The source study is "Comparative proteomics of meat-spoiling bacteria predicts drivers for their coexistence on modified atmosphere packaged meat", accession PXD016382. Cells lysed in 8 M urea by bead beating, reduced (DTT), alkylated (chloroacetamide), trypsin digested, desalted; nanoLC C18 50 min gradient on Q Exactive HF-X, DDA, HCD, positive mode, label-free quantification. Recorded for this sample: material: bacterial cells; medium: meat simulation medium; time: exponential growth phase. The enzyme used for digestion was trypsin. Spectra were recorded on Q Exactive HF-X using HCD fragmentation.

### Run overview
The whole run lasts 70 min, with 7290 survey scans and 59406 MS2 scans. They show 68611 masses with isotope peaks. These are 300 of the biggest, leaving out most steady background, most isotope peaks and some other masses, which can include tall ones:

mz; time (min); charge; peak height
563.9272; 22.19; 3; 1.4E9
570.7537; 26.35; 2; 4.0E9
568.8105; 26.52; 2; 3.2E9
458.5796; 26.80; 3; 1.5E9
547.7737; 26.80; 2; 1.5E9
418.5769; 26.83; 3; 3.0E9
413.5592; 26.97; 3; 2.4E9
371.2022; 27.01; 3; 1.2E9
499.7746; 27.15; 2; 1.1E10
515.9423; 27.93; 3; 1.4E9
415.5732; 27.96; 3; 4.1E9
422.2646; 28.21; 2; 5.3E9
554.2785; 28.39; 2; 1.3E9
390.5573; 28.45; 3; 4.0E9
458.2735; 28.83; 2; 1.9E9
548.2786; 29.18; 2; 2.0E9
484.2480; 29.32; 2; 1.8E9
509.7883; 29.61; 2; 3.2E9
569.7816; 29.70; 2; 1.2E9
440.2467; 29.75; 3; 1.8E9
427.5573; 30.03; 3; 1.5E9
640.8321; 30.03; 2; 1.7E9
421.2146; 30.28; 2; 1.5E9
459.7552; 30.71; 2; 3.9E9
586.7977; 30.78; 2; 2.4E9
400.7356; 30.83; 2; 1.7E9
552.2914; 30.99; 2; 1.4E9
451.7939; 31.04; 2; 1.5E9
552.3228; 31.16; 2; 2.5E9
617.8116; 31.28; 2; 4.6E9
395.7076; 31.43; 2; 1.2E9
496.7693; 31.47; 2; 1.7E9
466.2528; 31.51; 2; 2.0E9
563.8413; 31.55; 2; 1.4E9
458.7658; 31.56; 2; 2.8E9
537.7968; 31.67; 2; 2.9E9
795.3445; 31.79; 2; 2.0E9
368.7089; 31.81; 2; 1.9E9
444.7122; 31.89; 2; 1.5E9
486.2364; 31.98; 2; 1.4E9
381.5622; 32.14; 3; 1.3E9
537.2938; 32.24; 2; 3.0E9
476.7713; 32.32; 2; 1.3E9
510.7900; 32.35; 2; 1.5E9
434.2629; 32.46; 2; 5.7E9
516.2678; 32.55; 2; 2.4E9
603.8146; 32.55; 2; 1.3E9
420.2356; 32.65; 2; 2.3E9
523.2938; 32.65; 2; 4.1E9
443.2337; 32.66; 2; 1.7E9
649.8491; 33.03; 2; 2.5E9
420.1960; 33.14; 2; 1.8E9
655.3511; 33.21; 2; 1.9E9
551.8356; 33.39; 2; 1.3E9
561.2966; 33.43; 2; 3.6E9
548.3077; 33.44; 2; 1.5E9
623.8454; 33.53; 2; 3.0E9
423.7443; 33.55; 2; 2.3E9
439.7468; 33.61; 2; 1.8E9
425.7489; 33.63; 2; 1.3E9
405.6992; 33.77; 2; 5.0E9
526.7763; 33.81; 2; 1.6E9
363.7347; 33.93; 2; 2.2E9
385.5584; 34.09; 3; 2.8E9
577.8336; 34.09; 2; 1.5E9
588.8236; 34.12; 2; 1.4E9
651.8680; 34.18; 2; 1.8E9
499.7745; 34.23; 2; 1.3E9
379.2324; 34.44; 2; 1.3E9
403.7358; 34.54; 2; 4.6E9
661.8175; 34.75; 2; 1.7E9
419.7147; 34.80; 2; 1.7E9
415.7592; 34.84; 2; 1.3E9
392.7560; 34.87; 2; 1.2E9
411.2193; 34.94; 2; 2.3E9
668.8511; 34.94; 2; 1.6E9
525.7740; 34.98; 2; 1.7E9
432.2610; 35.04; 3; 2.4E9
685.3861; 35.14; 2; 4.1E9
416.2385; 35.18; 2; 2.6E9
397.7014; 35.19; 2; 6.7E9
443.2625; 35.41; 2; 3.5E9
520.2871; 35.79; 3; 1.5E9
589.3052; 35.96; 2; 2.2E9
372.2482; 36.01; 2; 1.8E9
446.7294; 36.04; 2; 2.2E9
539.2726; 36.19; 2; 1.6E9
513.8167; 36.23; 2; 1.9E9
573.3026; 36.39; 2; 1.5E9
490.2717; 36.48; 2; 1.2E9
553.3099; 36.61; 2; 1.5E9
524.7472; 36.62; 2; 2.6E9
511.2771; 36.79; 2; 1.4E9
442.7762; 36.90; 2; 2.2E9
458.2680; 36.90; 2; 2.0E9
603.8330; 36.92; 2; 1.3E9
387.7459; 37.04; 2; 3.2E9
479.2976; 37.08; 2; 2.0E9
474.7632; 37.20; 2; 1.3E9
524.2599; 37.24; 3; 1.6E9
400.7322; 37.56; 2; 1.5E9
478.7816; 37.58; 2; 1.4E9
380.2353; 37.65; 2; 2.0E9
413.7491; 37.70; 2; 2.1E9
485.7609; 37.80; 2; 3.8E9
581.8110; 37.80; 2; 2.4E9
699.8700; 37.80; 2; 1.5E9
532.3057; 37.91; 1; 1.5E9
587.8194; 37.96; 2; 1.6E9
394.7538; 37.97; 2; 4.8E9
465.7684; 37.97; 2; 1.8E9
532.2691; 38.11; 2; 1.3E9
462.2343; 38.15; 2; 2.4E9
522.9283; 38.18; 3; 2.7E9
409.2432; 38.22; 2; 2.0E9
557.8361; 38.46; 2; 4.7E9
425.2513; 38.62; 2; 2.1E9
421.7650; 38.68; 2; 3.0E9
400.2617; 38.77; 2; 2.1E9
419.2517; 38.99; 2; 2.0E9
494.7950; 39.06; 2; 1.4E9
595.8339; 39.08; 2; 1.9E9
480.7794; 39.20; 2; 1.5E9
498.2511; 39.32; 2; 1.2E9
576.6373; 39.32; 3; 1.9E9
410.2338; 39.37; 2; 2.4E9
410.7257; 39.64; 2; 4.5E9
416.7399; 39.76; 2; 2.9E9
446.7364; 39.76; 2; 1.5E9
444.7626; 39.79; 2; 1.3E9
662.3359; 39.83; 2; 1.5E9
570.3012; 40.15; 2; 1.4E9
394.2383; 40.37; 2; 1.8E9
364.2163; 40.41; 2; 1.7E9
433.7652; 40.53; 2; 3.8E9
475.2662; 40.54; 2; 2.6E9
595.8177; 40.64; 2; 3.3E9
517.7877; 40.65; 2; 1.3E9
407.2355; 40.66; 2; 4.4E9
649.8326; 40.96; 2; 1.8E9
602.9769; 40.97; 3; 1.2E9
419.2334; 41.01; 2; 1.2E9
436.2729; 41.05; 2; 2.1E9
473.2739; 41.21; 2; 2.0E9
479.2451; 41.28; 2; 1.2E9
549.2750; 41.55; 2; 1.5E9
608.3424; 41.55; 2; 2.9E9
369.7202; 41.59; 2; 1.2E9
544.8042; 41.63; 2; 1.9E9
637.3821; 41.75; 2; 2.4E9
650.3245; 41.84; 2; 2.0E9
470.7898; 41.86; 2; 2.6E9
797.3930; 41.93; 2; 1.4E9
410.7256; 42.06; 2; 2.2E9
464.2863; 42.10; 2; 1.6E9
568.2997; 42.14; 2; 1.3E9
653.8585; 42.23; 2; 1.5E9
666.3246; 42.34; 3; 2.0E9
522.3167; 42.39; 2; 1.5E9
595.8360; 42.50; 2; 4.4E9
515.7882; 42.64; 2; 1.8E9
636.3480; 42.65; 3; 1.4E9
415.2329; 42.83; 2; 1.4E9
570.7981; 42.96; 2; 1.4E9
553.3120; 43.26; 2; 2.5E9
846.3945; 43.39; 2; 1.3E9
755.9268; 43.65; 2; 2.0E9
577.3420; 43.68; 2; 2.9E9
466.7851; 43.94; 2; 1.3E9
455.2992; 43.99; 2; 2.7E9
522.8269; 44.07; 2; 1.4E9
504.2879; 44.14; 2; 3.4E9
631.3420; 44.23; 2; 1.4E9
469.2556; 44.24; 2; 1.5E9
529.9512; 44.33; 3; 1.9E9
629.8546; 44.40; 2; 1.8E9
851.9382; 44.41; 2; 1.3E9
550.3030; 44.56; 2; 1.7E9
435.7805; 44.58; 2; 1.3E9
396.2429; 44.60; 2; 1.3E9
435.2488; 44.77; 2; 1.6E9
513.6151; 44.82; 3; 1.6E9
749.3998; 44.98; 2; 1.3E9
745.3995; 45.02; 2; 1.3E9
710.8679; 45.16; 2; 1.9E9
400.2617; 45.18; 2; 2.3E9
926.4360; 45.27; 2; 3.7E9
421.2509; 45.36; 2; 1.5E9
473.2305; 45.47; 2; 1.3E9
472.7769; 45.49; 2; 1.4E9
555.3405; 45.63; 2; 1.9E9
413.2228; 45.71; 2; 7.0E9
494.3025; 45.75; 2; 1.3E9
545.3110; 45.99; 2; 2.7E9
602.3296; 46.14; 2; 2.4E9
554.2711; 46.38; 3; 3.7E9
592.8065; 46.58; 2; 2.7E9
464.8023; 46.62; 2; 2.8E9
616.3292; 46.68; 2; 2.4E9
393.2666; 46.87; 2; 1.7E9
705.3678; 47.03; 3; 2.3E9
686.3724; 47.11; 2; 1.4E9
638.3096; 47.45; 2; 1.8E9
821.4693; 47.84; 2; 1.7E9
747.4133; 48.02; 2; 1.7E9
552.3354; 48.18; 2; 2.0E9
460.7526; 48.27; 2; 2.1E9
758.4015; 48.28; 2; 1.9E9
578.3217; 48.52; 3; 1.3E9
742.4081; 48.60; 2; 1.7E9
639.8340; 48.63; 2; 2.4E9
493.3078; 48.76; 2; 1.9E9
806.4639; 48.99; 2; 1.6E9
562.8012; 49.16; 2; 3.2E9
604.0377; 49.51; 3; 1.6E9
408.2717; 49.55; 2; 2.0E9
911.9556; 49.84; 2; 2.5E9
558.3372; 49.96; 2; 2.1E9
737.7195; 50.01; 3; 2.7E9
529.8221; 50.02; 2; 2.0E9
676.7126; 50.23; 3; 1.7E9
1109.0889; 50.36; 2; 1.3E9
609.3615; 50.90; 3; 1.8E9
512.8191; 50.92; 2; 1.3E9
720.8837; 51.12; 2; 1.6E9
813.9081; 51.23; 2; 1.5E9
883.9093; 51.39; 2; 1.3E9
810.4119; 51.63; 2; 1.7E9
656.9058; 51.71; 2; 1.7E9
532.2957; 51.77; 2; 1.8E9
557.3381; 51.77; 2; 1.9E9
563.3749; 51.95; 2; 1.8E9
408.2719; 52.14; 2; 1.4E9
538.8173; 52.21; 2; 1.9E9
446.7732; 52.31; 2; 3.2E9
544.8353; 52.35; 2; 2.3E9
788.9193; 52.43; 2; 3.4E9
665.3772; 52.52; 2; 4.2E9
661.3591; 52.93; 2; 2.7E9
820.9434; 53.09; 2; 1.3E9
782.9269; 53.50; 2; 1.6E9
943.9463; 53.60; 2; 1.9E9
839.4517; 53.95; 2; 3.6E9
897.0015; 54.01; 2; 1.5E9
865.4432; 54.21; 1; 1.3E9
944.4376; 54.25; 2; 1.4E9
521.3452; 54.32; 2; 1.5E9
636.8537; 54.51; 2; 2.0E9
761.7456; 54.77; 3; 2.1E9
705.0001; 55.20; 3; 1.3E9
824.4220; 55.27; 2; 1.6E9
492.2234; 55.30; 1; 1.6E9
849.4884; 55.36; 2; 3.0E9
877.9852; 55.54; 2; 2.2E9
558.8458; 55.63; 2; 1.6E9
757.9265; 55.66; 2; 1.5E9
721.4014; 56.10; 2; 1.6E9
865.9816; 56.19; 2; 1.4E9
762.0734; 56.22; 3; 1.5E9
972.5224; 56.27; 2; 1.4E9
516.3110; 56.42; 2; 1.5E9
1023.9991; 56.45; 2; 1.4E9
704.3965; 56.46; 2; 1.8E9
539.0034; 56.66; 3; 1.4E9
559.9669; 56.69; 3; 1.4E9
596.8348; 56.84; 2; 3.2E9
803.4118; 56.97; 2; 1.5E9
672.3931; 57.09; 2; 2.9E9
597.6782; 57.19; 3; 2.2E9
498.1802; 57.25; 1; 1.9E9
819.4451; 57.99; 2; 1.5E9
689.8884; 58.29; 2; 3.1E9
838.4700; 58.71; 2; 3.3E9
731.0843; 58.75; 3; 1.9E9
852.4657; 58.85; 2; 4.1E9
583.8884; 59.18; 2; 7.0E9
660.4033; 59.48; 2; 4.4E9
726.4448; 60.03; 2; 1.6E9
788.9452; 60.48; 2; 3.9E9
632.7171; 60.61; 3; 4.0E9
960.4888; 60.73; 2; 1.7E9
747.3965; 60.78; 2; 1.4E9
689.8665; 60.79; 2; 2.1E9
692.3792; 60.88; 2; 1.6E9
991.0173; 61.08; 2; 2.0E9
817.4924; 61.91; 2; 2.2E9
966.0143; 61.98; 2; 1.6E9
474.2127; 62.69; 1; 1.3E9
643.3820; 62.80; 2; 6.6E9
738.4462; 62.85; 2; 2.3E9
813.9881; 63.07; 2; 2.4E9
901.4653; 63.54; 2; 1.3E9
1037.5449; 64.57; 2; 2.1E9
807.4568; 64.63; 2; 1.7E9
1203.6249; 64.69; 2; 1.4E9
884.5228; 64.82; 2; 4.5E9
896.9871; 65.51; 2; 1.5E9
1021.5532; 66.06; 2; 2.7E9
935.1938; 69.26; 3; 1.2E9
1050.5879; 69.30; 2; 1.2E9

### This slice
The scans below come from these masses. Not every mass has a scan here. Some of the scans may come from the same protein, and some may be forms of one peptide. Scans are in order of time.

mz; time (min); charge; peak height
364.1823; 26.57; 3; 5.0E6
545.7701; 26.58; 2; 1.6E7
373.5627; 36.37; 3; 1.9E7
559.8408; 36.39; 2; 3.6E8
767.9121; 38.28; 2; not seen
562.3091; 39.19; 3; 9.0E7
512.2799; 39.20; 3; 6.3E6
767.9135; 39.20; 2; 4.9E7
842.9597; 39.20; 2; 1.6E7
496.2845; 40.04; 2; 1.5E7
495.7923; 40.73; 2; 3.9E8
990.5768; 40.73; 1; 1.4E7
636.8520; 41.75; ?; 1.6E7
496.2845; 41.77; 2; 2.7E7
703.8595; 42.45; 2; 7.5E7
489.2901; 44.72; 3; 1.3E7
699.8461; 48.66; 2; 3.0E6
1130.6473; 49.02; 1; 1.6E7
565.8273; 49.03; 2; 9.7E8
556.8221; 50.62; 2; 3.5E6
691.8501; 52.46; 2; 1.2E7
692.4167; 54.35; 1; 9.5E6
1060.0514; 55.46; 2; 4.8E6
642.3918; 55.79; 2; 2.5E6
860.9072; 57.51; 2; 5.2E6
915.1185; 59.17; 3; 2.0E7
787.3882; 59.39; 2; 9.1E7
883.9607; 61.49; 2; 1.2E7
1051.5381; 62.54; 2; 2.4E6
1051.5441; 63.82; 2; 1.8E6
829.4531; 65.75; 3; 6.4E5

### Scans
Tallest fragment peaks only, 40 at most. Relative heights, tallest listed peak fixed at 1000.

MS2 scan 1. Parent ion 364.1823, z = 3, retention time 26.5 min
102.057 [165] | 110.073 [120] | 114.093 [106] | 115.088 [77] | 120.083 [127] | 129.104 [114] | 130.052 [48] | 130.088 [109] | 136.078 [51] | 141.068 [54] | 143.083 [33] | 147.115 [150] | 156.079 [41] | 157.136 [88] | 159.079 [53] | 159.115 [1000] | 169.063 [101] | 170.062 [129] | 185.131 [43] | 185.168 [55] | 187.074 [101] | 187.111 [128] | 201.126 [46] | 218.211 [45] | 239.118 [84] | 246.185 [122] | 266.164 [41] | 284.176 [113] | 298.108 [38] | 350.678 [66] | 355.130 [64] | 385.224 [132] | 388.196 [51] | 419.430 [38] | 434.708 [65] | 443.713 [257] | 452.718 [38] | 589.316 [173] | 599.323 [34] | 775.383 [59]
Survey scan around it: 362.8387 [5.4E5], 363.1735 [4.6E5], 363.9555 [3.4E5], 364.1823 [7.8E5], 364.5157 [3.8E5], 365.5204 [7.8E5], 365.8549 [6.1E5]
Possible sequences:
  SVEGEGFTHK (very high)
Assigned peaks: 147.115: y1 +K, 284.176: y2 +H, 385.224: y3 +T, 589.316: y5 +GF, 775.383: y7 +GE, 388.196: y7++, 452.718: y8++ +E, 187.111: b2 +SV, 129.104: y1-H2O, 130.088: y1-NH3, 266.164: y2-H2O, 350.678: y6-H2O++, 443.713: y8-H2O++, 159.115: a2, 159.079: int. EG-CO, 169.063: int. EG-H2O, 187.074: int. EG, 239.118: int. TH, 102.057: immonium E, 110.073: immonium H, 120.083: immonium F

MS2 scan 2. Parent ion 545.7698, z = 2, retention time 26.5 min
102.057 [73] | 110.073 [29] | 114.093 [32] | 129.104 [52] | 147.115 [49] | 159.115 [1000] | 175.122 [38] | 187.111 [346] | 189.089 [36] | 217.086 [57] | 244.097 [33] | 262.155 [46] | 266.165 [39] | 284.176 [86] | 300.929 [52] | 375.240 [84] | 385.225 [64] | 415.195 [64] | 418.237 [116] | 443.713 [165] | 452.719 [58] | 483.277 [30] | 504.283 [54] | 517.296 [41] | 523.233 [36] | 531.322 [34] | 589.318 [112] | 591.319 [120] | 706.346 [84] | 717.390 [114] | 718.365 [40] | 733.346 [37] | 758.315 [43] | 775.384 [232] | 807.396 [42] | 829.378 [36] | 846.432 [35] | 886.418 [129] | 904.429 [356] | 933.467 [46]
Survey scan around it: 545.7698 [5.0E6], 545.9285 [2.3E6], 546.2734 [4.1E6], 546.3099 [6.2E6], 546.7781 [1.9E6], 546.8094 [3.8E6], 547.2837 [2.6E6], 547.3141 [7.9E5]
Same neutral mass as scan 1, at another charge and at about the same time. Shared peaks include that scan's b2, y1, y2, y3, y5, y7 and y8++.
Possible sequences:
  SVEGEGFTHK (very high)
Assigned peaks: 147.115: y1 +K, 284.176: y2 +H, 385.225: y3 +T, 589.318: y5 +GF, 718.365: y6 +E, 775.384: y7 +G, 904.429: y8 +E, 452.719: y8++, 187.111: b2 +SV, 129.104: y1-H2O, 266.165: y2-H2O, 886.418: y8-H2O, 443.713: y8-H2O++, 159.115: a2, 244.097: int. GEG, 102.057: immonium E, 110.073: immonium H

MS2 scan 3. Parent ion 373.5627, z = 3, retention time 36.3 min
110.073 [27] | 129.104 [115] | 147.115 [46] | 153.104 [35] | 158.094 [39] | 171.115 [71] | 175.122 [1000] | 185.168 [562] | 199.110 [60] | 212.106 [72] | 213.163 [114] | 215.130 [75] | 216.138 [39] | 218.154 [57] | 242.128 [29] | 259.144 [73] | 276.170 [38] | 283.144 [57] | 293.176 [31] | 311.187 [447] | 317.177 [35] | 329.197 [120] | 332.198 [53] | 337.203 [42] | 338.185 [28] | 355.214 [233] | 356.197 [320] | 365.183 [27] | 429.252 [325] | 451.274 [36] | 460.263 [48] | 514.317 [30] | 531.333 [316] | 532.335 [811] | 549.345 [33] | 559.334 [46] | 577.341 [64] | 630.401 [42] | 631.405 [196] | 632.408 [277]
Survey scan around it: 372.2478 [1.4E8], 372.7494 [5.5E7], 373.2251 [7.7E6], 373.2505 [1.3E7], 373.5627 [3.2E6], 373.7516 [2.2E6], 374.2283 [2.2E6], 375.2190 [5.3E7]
Possible sequences:
  KVYVSIPNAK (high)
Assigned peaks: 147.115: y1 +K, 218.154: y2 +A, 332.198: y3 +N, 429.252: y4 +P, 215.130: y4++, 577.341: b5, 129.104: y1-H2O, 559.334: b5-H2O, 337.203: b6-NH3++, 549.345: a5

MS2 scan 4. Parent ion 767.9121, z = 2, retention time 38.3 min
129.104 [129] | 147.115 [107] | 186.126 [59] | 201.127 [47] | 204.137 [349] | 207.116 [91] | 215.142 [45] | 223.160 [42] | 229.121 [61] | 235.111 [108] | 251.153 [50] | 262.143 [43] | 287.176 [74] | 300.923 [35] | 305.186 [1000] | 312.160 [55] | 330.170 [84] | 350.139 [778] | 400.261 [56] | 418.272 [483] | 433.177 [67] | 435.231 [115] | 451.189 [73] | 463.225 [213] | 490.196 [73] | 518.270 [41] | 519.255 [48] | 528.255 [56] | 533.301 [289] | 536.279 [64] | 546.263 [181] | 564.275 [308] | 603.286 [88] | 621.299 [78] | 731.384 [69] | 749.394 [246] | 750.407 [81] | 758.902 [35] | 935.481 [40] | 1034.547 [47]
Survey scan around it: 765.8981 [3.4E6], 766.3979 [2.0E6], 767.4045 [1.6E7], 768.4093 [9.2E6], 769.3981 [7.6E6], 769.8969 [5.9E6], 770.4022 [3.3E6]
Possible sequences:
  KGDTVVATVSSVEDK (high)
Assigned peaks: 147.115: y1 +K, 262.143: y2 +D, 935.481: y9, 1034.547: y10 +V, 186.126: b2 +KG, 129.104: y1-H2O, 758.902: prec-H2O++

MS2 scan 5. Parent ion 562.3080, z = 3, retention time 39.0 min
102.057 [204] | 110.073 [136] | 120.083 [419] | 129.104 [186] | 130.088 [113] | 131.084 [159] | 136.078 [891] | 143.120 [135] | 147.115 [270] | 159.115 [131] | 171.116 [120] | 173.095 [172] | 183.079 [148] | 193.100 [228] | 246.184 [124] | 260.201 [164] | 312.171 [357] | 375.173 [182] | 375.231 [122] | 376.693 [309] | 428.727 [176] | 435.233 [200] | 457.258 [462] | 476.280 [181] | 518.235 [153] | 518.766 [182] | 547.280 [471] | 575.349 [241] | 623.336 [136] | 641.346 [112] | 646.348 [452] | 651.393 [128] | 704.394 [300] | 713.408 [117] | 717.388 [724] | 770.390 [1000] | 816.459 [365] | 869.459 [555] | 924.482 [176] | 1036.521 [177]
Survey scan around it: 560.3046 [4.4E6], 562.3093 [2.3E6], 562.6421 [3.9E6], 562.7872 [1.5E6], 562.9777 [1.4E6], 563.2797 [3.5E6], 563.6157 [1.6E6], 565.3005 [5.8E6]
Possible sequences:
  RVSNPSEVVAVGDEVK (very high)
Assigned peaks: 147.115: y1 +K, 246.184: y2 +V, 375.231: y3 +E, 547.280: y5 +GD, 646.348: y6 +V, 717.388: y7 +A, 816.459: y8 +V, 457.258: b4, 641.346: b6 +PS, 770.390: b7 +E, 869.459: b8 +V, 435.233: b8++, 129.104: y1-H2O, 130.088: y1-NH3, 120.083: b2-NH3++, 623.336: b6-H2O, 312.171: b6-H2O++, 376.693: b7-H2O++, 143.120: int. VA-CO, 171.116: int. VA, 102.057: immonium E
Likely interfering peptide: EAGYEVTDLK [z=2] - 260.201: y2, 476.280: y4, 575.349: y5, 704.394: y6, 924.482: y8

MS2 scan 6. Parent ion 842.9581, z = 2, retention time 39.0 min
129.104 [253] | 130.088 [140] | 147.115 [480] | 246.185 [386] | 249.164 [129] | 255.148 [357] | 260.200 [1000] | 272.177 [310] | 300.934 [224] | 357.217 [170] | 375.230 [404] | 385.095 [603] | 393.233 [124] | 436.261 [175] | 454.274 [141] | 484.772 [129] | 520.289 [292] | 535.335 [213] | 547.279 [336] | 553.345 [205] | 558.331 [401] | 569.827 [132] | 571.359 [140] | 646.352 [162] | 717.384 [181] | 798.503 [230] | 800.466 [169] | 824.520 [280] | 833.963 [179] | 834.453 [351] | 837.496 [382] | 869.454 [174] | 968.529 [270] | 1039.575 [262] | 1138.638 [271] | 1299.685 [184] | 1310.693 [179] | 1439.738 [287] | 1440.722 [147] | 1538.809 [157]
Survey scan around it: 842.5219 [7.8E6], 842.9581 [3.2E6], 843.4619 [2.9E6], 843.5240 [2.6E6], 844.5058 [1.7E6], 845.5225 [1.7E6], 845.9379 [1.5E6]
Same neutral mass as scan 5, in a different charge state and at about the same time. Recurring here: scan 5's b8, y1, y2, y3, y5, y6 and y7.
Possible sequences:
  RVSNPSEVVAVGDEVK (high)
Assigned peaks: 147.115: y1 +K, 246.185: y2 +V, 375.230: y3 +E, 547.279: y5 +GD, 646.352: y6 +V, 717.384: y7 +A, 869.454: b8, 968.529: b9 +V, 484.772: b9++, 1039.575: b10 +A, 520.289: b10++, 1138.638: b11 +V, 569.827: b11++, 1310.693: b13 +GD, 1439.738: b14 +E, 1538.809: b15 +V, 129.104: y1-H2O, 130.088: y1-NH3, 357.217: y3-H2O, 833.963: prec-H2O++, 834.453: prec-NH3++

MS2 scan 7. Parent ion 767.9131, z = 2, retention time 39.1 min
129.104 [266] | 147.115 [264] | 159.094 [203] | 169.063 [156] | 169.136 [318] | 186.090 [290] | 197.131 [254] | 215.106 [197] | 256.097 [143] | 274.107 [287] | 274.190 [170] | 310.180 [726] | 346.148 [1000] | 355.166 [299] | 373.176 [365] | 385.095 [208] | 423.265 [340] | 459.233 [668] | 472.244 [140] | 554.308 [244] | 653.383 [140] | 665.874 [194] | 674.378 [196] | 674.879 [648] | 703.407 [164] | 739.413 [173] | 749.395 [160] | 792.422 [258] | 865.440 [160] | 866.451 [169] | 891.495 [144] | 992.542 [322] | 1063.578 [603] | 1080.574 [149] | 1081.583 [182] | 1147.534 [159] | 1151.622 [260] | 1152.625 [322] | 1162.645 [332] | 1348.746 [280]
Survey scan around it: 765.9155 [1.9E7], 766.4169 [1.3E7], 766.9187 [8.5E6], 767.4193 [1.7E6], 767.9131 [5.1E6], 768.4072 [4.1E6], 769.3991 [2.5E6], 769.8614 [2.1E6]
Possible sequences:
  GDTVVATVSSVEDKK (very high)
Assigned peaks: 147.115: y1 +K, 792.422: y7, 891.495: y8 +V, 992.542: y9 +T, 1063.578: y10 +A, 1162.645: y11 +V, 274.107: b3 +GDT, 373.176: b4 +V, 472.244: b5 +V, 129.104: y1-H2O, 256.097: b3-H2O, 355.166: b4-H2O

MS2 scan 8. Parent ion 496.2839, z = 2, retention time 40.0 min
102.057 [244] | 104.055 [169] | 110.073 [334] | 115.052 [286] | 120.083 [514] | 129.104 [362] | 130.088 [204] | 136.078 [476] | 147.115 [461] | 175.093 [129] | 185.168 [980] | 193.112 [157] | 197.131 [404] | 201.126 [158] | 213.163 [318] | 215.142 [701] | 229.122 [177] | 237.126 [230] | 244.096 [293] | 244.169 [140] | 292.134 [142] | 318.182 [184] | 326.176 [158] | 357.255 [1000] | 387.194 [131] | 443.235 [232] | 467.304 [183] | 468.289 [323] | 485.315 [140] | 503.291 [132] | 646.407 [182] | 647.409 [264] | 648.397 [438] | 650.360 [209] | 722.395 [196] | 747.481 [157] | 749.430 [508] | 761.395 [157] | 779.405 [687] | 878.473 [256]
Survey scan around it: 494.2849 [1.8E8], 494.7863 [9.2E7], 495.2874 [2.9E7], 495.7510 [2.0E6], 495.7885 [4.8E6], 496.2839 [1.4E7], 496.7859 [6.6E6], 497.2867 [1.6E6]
Possible sequences:
  IVEFVQEK (very high)
Assigned peaks: 147.115: y1 +K, 503.291: y4 +VQE, 650.360: y5 +F, 779.405: y6 +E, 878.473: y7 +V, 213.163: b2 +IV, 129.104: y1-H2O, 130.088: y1-NH3, 387.194: y3-NH3, 761.395: y6-H2O, 185.168: a2, 102.057: immonium E, 120.083: immonium F

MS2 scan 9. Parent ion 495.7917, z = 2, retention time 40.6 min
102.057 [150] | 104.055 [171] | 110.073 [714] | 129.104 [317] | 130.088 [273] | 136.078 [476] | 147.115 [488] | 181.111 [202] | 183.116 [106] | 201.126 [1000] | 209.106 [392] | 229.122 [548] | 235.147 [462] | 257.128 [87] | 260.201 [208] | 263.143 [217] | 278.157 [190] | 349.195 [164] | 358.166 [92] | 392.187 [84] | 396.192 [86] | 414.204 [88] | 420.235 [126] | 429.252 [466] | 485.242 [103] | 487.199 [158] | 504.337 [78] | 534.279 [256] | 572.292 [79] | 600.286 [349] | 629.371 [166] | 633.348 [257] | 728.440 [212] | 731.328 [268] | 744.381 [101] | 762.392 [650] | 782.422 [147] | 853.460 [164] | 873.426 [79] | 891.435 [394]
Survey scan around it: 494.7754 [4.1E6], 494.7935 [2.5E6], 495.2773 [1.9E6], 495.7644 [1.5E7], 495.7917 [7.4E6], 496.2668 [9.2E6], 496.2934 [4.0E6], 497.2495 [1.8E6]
Possible sequences:
  VYVSIPNAK (very high)
Assigned peaks: 147.115: y1 +K, 429.252: y4 +PNA, 629.371: y6 +SI, 728.440: y7 +V, 263.143: b2 +VY, 129.104: y1-H2O, 130.088: y1-NH3, 201.126: y2-NH3, 235.147: a2, 136.078: immonium Y
Likely interfering peptide: HAYDLMLK [z=2] - 209.106: b2, 260.201: y2, 487.199: b4, 600.286: b5, 731.328: b6, 782.422: y6, 853.460: y7

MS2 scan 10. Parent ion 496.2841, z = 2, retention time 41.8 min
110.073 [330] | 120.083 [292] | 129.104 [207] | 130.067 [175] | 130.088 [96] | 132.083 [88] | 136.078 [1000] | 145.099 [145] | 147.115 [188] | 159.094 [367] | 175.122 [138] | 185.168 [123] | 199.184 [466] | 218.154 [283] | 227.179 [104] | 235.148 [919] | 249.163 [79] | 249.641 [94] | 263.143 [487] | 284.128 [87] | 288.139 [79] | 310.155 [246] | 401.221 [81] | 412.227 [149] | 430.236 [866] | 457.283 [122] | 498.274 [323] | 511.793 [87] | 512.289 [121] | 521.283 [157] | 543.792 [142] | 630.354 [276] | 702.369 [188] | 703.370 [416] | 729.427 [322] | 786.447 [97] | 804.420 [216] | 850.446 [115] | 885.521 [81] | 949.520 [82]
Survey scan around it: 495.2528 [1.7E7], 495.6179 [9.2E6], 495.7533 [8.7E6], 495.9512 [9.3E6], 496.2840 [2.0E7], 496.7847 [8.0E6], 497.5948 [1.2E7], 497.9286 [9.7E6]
Relative to scan 9, the neutral mass is about 0.98 Da heavier. Shared peaks include that scan's b2 and y1. Shifted by that mass: that scan's y4 to 430.236, y6 to 630.354, y7 to 729.427.
Possible sequences:
  VYVSIPN[Deamidated]AK (very high)
Assigned peaks: 147.115: y1 +K, 218.154: y2 +A, 430.236: y4 +PN[Deamidated], 630.354: y6 +SI, 729.427: y7 +V, 263.143: b2 +VY, 129.104: y1-H2O, 130.088: y1-NH3, 412.227: y4-H2O, 235.148: a2, 284.128: int. PN[Deamidated]A, 136.078: immonium Y

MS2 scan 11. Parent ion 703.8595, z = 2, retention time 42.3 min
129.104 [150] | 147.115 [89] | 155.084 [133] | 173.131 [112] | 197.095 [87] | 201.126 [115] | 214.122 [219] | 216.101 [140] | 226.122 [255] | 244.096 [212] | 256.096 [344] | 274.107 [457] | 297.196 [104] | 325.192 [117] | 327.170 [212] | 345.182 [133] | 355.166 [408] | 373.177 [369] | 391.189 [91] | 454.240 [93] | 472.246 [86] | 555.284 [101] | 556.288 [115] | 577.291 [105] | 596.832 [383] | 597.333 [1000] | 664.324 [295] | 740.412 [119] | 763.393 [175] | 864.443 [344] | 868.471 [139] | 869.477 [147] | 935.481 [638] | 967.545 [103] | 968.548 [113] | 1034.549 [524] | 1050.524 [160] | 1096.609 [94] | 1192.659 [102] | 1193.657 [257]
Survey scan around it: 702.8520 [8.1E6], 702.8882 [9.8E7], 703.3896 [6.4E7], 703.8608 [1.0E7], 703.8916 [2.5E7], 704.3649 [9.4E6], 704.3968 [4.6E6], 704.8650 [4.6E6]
Relative to scan 4, the neutral mass is about 128.11 Da lighter. The peaks in common include that scan's y1, y9 and y10.
Possible sequences:
  GDTVVATVSSVEDK (high)
Assigned peaks: 147.115: y1 +K, 391.189: y3 +ED, 577.291: y5 +SV, 664.324: y6 +S, 763.393: y7 +V, 864.443: y8 +T, 935.481: y9 +A, 1034.549: y10 +V, 274.107: b3 +GDT, 373.177: b4 +V, 472.246: b5 +V, 129.104: y1-H2O, 256.096: b3-H2O, 355.166: b4-H2O, 454.240: b5-H2O, 345.182: a4, 173.131: int. TV-CO, 201.126: int. TV

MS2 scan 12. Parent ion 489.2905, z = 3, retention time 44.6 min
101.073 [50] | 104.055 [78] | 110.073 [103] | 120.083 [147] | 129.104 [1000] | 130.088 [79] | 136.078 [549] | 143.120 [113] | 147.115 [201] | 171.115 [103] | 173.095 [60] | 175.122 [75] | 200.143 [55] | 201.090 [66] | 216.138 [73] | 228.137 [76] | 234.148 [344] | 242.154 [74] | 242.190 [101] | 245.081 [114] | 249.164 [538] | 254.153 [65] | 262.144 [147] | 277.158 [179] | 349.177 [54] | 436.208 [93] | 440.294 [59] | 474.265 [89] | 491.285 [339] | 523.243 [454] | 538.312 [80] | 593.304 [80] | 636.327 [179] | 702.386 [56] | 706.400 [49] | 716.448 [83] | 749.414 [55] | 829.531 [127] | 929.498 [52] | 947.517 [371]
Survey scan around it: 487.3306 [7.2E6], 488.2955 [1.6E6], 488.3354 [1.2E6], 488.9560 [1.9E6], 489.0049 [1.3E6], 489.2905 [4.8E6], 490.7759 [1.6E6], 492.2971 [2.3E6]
Possible sequences: none found

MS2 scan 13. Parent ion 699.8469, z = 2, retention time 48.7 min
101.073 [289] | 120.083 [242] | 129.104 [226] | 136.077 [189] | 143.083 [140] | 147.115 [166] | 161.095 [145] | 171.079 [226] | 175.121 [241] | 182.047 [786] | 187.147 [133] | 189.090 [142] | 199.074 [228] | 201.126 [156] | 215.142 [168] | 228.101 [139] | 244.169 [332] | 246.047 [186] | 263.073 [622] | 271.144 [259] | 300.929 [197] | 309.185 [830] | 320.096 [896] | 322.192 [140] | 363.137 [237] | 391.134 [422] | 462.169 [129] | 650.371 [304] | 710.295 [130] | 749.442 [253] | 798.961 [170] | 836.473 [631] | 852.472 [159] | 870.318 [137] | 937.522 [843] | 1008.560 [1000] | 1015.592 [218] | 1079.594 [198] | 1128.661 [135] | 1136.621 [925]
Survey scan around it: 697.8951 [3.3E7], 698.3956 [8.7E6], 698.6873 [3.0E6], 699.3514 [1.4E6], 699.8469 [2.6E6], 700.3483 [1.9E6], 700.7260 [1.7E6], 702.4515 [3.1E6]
Possible sequences:
  DM[Oxidation]GAATSVNTLFR (very high)
Assigned peaks: 175.121: y1 +R, 322.192: y2 +F, 650.371: y5 +NTL, 749.442: y6 +V, 836.473: y7 +S, 937.522: y8 +T, 1008.560: y9 +A, 1079.594: y10 +A, 1136.621: y11 +G, 263.073: b2 +DM[Oxidation], 320.096: b3 +G, 391.134: b4 +A, 462.169: b5 +A, 199.074: b2-CH4SO, 363.137: a4, 143.083: int. AA, 161.095: int. TS-CO, 171.079: int. TS-H2O, 187.147: int. TL-CO, 189.090: int. TS, 215.142: int. TL, 120.083: immonium F

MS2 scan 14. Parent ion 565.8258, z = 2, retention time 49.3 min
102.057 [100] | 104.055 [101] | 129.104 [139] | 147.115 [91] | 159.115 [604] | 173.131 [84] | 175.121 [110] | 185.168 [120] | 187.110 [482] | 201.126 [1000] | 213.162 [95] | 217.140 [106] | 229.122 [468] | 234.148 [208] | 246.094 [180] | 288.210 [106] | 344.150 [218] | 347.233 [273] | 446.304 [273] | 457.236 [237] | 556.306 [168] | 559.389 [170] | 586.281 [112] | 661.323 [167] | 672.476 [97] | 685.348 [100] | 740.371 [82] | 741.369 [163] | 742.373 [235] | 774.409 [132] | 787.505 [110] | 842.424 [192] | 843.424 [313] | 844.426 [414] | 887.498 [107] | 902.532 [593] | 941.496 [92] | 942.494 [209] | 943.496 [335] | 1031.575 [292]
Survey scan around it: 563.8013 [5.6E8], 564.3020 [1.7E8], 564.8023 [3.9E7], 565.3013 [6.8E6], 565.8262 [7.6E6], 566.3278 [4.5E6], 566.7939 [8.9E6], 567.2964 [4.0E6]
Possible sequences:
  VEDDLIVLSK (very high)
Assigned peaks: 147.115: y1 +K, 234.148: y2 +S, 347.233: y3 +L, 446.304: y4 +V, 559.389: y5 +I, 672.476: y6 +L, 787.505: y7 +D, 902.532: y8 +D, 1031.575: y9 +E, 229.122: b2 +VE, 344.150: b3 +D, 685.348: b6 +DLI, 129.104: y1-H2O, 201.126: a2, 185.168: int. IV-CO, 213.162: int. IV, 457.236: int. DDLI, 102.057: immonium E

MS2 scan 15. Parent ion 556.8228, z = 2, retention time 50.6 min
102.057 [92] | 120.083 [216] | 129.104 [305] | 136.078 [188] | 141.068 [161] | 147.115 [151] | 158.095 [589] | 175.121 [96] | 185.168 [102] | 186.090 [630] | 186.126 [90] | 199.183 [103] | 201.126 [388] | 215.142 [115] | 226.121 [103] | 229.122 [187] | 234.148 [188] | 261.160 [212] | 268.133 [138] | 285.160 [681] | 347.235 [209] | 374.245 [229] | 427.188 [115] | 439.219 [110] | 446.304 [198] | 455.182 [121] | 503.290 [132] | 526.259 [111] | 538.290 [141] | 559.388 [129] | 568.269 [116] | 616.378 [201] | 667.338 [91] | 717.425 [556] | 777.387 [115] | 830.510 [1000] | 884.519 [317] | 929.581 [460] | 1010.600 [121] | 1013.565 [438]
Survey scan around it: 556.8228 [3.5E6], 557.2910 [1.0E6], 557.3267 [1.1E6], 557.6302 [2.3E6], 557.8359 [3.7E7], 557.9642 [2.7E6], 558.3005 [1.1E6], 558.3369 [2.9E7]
Possible sequences:
  VED[Dehydrated]DLIVLSK (low)
  VEDD[Dehydrated]LIVLSK (low)
Assigned peaks (top candidate): 147.115: y1 +K, 234.148: y2 +S, 347.235: y3 +L, 446.304: y4 +V, 559.388: y5 +I, 884.519: y8 +D[Dehydrated]DL, 1013.565: y9 +E, 229.122: b2 +VE, 667.338: b6, 129.104: y1-H2O, 201.126: a2, 455.182: int. ED[Dehydrated]DL, 102.057: immonium E

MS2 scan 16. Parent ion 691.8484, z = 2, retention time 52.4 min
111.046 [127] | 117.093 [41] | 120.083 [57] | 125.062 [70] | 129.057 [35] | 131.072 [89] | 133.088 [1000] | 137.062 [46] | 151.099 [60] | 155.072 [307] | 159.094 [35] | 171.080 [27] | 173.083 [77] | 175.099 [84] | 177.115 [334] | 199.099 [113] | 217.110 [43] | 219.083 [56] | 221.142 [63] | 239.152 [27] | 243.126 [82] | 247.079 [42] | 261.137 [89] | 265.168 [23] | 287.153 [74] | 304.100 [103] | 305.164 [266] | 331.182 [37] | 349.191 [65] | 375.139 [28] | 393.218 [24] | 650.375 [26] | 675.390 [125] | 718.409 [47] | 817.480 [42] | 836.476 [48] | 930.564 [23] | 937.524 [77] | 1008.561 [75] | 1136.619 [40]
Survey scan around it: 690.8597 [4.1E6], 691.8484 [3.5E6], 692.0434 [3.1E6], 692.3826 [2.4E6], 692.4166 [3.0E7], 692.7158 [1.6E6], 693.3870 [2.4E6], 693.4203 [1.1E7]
Relative to scan 13, this peptide measures about 16.00 Da lighter. Recurring here: scan 13's y5, y7, y8, y9 and y11. Moved by the same mass: scan 13's b2 to 247.079, b3 to 304.100, b4 to 375.139.
Possible sequences:
  DMGAATSVNTLFR (very high)
Assigned peaks: 650.375: y5, 836.476: y7 +SV, 937.524: y8 +T, 1008.561: y9 +A, 1136.619: y11 +GA, 247.079: b2 +DM, 304.100: b3 +G, 375.139: b4 +A, 305.164: y2-NH3, 219.083: a2, 120.083: immonium F

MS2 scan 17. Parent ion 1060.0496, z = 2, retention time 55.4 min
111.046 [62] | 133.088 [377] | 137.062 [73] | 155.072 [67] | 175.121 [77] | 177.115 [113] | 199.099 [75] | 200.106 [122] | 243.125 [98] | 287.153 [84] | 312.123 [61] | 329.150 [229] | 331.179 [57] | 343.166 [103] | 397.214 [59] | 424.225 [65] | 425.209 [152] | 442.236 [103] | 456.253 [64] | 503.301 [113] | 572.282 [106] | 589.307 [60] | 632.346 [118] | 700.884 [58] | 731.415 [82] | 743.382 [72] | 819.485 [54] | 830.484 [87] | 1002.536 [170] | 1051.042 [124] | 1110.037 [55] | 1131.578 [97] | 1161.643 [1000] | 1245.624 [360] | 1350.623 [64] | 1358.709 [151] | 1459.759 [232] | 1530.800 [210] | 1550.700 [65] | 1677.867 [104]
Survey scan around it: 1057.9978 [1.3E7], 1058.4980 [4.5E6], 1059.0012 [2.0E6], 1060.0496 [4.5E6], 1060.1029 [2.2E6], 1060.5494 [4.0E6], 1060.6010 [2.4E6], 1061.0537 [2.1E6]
Possible sequences:
  QAELFATINEGDVVEGTVAR (very high)
Assigned peaks: 175.121: y1 +R, 503.301: y5, 632.346: y6 +E, 731.415: y7 +V, 830.484: y8 +V, 1002.536: y10 +GD, 1131.578: y11 +E, 1245.624: y12 +N, 1358.709: y13 +I, 1459.759: y14 +T, 1530.800: y15 +A, 1677.867: y16 +F, 200.106: b2 +QA, 329.150: b3 +E, 442.236: b4 +L, 589.307: b5 +F, 312.123: b3-NH3, 424.225: b4-H2O, 425.209: b4-NH3, 572.282: b5-NH3, 743.382: b7-H2O, 1051.042: prec-H2O++

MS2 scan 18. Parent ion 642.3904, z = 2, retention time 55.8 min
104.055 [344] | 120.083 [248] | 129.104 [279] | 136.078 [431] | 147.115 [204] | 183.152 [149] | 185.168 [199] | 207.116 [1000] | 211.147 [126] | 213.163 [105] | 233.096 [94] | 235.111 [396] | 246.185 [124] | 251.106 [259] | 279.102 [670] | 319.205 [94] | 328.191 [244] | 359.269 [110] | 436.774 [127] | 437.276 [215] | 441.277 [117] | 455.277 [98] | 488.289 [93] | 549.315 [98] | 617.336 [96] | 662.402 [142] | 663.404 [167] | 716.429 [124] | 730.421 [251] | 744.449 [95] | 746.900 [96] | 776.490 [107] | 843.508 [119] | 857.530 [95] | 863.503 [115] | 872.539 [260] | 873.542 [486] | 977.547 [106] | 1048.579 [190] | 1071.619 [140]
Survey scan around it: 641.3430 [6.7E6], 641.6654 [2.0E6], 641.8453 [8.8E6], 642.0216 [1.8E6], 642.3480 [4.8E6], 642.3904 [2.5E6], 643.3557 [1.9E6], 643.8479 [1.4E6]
Possible sequences:
  VLDLILEGANVK (very high)
Assigned peaks: 147.115: y1 +K, 246.185: y2 +V, 488.289: y5 +GAN, 617.336: y6 +E, 730.421: y7 +L, 843.508: y8 +I, 1071.619: y10 +DL, 213.163: b2 +VL, 328.191: b3 +D, 441.277: b4 +L, 129.104: y1-H2O, 185.168: a2
Likely interfering peptide: SFANFDEIIVK [z=2] - 235.111: b2, 359.269: y3, 716.429: y6, 863.503: y7, 977.547: y8, 1048.579: y9

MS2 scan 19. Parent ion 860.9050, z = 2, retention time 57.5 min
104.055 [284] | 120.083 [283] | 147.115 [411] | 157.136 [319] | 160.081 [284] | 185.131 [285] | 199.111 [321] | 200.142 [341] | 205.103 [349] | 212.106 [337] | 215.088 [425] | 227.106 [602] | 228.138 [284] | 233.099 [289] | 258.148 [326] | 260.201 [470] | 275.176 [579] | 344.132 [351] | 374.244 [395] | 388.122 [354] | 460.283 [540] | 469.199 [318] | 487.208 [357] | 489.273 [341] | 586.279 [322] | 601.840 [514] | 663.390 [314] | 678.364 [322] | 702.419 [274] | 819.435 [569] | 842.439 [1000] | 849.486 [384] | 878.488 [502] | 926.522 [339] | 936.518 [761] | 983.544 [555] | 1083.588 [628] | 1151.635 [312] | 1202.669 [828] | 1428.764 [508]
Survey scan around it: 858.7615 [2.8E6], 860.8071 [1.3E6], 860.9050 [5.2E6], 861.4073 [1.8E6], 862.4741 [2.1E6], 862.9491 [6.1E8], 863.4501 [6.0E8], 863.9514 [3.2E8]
Possible sequences:
  MTEEM[Oxidation]FSFEIAELK (very high)
Assigned peaks: 147.115: y1 +K, 260.201: y2 +L, 460.283: y4 +AE, 702.419: y6 +EI, 849.486: y7 +F, 936.518: y8 +S, 1083.588: y9 +F, 233.099: b2 +MT, 215.088: b2-H2O, 344.132: b3-H2O, 205.103: a2, 104.055: immonium M, 120.083: immonium F

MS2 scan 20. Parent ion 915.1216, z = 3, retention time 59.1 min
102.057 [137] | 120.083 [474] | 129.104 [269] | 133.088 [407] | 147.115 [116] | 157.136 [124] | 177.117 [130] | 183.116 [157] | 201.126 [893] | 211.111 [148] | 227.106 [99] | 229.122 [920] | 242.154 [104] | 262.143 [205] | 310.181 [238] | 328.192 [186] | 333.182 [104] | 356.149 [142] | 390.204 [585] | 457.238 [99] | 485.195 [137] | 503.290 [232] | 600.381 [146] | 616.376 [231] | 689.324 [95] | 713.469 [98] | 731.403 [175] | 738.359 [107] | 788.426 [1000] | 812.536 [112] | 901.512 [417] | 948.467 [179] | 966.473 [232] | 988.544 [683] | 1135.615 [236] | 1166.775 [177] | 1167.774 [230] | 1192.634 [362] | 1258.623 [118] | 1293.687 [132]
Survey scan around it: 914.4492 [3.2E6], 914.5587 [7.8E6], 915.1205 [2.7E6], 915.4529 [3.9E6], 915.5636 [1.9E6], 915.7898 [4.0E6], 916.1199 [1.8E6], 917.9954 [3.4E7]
Possible sequences:
  EVVESYKMPEEETGFSLGDLLGADK (very high)
Assigned peaks: 147.115: y1 +K, 262.143: y2 +D, 333.182: y3 +A, 390.204: y4 +G, 503.290: y5 +L, 616.376: y6 +L, 731.403: y7 +D, 788.426: y8 +G, 901.512: y9 +L, 988.544: y10 +S, 1135.615: y11 +F, 1192.634: y12 +G, 1293.687: y13 +T, 229.122: b2 +EV, 328.192: b3 +V, 457.238: b4 +E, 966.473: b8, 129.104: y1-H2O, 211.111: b2-H2O, 310.181: b3-H2O, 689.324: b6-H2O, 948.467: b8-H2O, 102.057: a1, 201.126: a2, 227.106: int. PE, 242.154: int. LGA, 356.149: int. PEE, 485.195: int. PEEE, 120.083: immonium F

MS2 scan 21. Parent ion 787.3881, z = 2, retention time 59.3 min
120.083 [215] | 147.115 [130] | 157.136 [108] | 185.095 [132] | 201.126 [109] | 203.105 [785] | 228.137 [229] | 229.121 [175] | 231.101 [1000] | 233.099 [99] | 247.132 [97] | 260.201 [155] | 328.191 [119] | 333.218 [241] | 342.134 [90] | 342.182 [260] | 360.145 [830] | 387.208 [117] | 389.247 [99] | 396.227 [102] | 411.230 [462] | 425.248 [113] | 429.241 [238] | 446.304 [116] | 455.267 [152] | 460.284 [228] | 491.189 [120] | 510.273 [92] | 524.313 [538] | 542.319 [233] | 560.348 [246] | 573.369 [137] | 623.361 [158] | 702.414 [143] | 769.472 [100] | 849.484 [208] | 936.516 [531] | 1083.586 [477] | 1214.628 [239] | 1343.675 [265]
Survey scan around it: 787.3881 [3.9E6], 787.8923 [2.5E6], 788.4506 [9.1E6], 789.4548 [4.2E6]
Against scan 19, this peptide measures about 147.03 Da lighter. The peaks in common include that scan's y1, y2, y4, y6, y7, y8 and y9.
Possible sequences:
  TEEMFSFEIAELK (very high)
Assigned peaks: 147.115: y1 +K, 260.201: y2 +L, 389.247: y3 +E, 460.284: y4 +A, 573.369: y5 +I, 702.414: y6 +E, 849.484: y7 +F, 425.248: y7++, 936.516: y8 +S, 1083.586: y9 +F, 1214.628: y10 +M, 1343.675: y11 +E, 231.101: b2 +TE, 360.145: b3 +E, 491.189: b4 +M, 342.134: b3-H2O, 203.105: a2, 120.083: immonium F

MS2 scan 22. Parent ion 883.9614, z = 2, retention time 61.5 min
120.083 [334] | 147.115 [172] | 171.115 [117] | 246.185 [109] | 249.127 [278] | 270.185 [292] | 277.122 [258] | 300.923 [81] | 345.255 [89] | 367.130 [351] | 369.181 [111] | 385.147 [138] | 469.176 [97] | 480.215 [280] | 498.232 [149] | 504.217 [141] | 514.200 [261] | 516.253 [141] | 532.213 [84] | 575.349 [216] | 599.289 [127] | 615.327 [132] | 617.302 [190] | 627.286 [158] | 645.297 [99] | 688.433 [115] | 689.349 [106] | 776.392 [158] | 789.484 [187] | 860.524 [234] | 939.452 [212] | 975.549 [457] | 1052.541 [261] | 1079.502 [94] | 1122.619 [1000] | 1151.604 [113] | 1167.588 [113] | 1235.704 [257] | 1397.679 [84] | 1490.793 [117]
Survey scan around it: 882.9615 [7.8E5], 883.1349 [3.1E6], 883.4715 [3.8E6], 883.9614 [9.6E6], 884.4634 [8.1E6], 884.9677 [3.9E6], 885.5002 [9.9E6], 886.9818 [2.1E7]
Possible sequences:
  FEN[Ammonia-loss]GTIFDATITEVVK (moderate)
Assigned peaks: 147.115: y1 +K, 246.185: y2 +V, 345.255: y3 +V, 575.349: y5 +TE, 688.433: y6 +I, 789.484: y7 +T, 860.524: y8 +A, 975.549: y9 +D, 1122.619: y10 +F, 1235.704: y11 +I, 1490.793: y14 +N[Ammonia-loss]GT, 277.122: b2 +FE, 532.213: b5 +N[Ammonia-loss]GT, 645.297: b6 +I, 514.200: b5-H2O, 627.286: b6-H2O, 249.127: a2, 504.217: a5, 617.302: a6, 369.181: int. N[Ammonia-loss]GTI, 120.083: immonium F

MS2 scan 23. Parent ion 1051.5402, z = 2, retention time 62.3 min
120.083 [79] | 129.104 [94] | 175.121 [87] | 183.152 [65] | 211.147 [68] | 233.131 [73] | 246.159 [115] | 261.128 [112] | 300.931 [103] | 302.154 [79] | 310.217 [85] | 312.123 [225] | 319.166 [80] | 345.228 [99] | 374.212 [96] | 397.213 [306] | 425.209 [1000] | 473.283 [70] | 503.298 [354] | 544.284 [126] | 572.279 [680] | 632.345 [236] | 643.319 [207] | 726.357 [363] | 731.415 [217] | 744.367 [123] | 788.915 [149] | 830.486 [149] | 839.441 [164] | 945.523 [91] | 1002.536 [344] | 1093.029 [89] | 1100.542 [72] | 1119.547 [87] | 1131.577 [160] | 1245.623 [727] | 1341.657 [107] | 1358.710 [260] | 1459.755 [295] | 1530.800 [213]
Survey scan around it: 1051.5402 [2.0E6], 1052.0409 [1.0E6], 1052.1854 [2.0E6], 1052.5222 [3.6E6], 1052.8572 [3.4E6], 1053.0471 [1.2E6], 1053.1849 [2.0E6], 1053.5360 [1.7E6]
Relative to scan 17, this peptide measures about 17.02 Da lighter. Shared peaks include scan 17's y7, y8, y10, y11, y12, y13, y14 and y15. Moved by the same mass: that scan's b3 to 312.123, b4 to 425.209, b5 to 572.279.
Possible sequences:
  [Gln->pyro-Glu]-QAELFATINEGDVVEGTVAR (very high)
Assigned peaks: 175.121: y1 +R, 246.159: y2 +A, 345.228: y3 +V, 503.298: y5 +GT, 632.345: y6 +E, 731.415: y7 +V, 830.486: y8 +V, 1002.536: y10 +GD, 1131.577: y11 +E, 1245.623: y12 +N, 1358.710: y13 +I, 1459.755: y14 +T, 1530.800: y15 +A, 839.441: y16++ +F, 312.123: b3 +[Gln->pyro-Glu]-QAE, 425.209: b4 +L, 572.279: b5 +F, 643.319: b6 +A, 744.367: b7 +T, 1100.542: b10 +INE, 726.357: b7-H2O, 397.213: a4, 544.284: a5, 120.083: immonium F

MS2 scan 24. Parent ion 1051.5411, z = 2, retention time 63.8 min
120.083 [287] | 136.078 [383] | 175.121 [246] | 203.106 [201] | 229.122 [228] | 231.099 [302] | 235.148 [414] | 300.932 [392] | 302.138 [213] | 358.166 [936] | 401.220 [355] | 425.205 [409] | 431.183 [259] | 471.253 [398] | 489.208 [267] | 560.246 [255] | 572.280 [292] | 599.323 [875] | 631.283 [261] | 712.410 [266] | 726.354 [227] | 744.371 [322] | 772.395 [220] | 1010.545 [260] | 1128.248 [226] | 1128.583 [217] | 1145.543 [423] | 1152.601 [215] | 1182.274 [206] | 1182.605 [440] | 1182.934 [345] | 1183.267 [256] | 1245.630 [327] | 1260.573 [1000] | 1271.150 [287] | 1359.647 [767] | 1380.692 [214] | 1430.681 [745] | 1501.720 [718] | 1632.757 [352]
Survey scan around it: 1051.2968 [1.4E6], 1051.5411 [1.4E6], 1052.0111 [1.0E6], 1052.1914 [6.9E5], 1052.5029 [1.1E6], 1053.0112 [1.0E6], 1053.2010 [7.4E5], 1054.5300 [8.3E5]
The same precursor as scan 23. The peaks in common include scan 23's b4, b5, y1 and y12.
Possible sequences:
  [Gln->pyro-Glu]-QAELFATINEGDVVEGTVAR (low)
Assigned peaks: 175.121: y1 +R, 1245.630: y12, 425.205: b4, 572.280: b5 +F, 726.354: b7-H2O, 120.083: immonium F

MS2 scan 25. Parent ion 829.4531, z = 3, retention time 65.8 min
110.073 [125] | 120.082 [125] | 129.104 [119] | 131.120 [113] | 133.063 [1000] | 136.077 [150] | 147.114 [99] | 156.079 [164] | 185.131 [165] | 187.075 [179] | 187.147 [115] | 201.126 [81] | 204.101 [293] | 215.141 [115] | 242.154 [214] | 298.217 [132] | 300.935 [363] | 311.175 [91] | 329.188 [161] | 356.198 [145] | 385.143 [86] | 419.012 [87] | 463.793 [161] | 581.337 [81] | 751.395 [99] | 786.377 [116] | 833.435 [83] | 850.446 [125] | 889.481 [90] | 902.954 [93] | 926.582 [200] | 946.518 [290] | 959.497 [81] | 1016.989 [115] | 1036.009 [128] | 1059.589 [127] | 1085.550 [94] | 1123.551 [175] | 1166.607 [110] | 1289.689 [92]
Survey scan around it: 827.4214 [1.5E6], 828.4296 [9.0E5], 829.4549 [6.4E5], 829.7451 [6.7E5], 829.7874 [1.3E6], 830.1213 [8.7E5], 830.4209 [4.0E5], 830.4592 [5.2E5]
Possible sequences:
  LTNFGAFVTVNGVDGLVHISQLAN (high)
Assigned peaks: 133.063: y1 +N, 204.101: y2 +A, 1166.607: y11, 215.141: b2 +LT, 329.188: b3 +N, 751.395: b7, 850.446: b8 +V, 1085.550: b21++, 187.075: y2-NH3, 311.175: b3-H2O, 833.435: b8-NH3, 187.147: a2, 185.131: int. LA, 201.126: int. VT, 242.154: int. QL, 110.073: immonium H, 120.082: immonium F

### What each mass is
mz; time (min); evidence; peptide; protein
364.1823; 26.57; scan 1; SVEGEGFTHK; yxkD
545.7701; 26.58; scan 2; SVEGEGFTHK; yxkD
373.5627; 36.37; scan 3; KVYVSIPNAK; rpfA
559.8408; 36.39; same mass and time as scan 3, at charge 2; KVYVSIPNAK; rpfA
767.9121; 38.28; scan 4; KGDTVVATVSSVEDK; rpfA
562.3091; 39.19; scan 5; RVSNPSEVVAVGDEVK; rpfA
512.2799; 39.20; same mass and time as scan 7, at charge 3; GDTVVATVSSVEDKK; rpfA
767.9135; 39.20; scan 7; GDTVVATVSSVEDKK; rpfA
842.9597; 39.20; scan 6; RVSNPSEVVAVGDEVK; rpfA
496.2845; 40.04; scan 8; IVEFVQEK; rpfA
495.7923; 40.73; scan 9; VYVSIPNAK; rpfA
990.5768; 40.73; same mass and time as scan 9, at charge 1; VYVSIPNAK; rpfA
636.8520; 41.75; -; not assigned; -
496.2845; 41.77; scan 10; VYVSIPN[Deamidated]AK; rpfA
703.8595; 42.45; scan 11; GDTVVATVSSVEDK; rpfA
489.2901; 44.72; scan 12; not assigned; -
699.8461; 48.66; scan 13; DM[Oxidation]GAATSVNTLFR; MFS transporter (A0A1D2LY88)
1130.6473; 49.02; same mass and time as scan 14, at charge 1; VEDDLIVLSK; rpfA
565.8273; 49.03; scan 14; VEDDLIVLSK; rpfA
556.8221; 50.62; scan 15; VED[Dehydrated]DLIVLSK (site uncertain); rpfA
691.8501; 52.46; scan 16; DMGAATSVNTLFR; MFS transporter (A0A1D2LY88)
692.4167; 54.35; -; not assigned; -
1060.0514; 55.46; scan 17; QAELFATINEGDVVEGTVAR; rpfA
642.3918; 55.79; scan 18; VLDLILEGANVK; yxkD
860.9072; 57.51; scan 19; MTEEM[Oxidation]FSFEIAELK; rpfA
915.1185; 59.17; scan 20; EVVESYKMPEEETGFSLGDLLGADK; rpfA
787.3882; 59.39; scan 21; TEEMFSFEIAELK; rpfA
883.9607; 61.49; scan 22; FEN[Ammonia-loss]GTIFDATITEVVK (uncertain); rpfA, if the peptide is right
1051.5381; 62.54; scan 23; [Gln->pyro-Glu]-QAELFATINEGDVVEGTVAR; rpfA
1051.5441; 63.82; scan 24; [Gln->pyro-Glu]-QAELFATINEGDVVEGTVAR (uncertain); rpfA, if the peptide is right
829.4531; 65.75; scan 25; LTNFGAFVTVNGVDGLVHISQLAN; rpfA

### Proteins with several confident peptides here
- Scans 1, 2 and 18: 2 peptides of Efflux transporter (yxkD, A0A1D2KND6). These scans cover residues 183-194 and 268-277 of its 280 residues.
- Scans 3, 4, 5, 6, 7, 8, 9, 10, 11, 14, 15, 17, 19, 20, 21, 23 and 25: 13 peptides of 30S ribosomal protein S1 (rpfA, A0A1D2LUN4). These scans cover residues 1-39, 74-83, 152-159, 178-221, 223-238 and 361-385 of its 393 residues. Scans 22 and 24 may belong here too.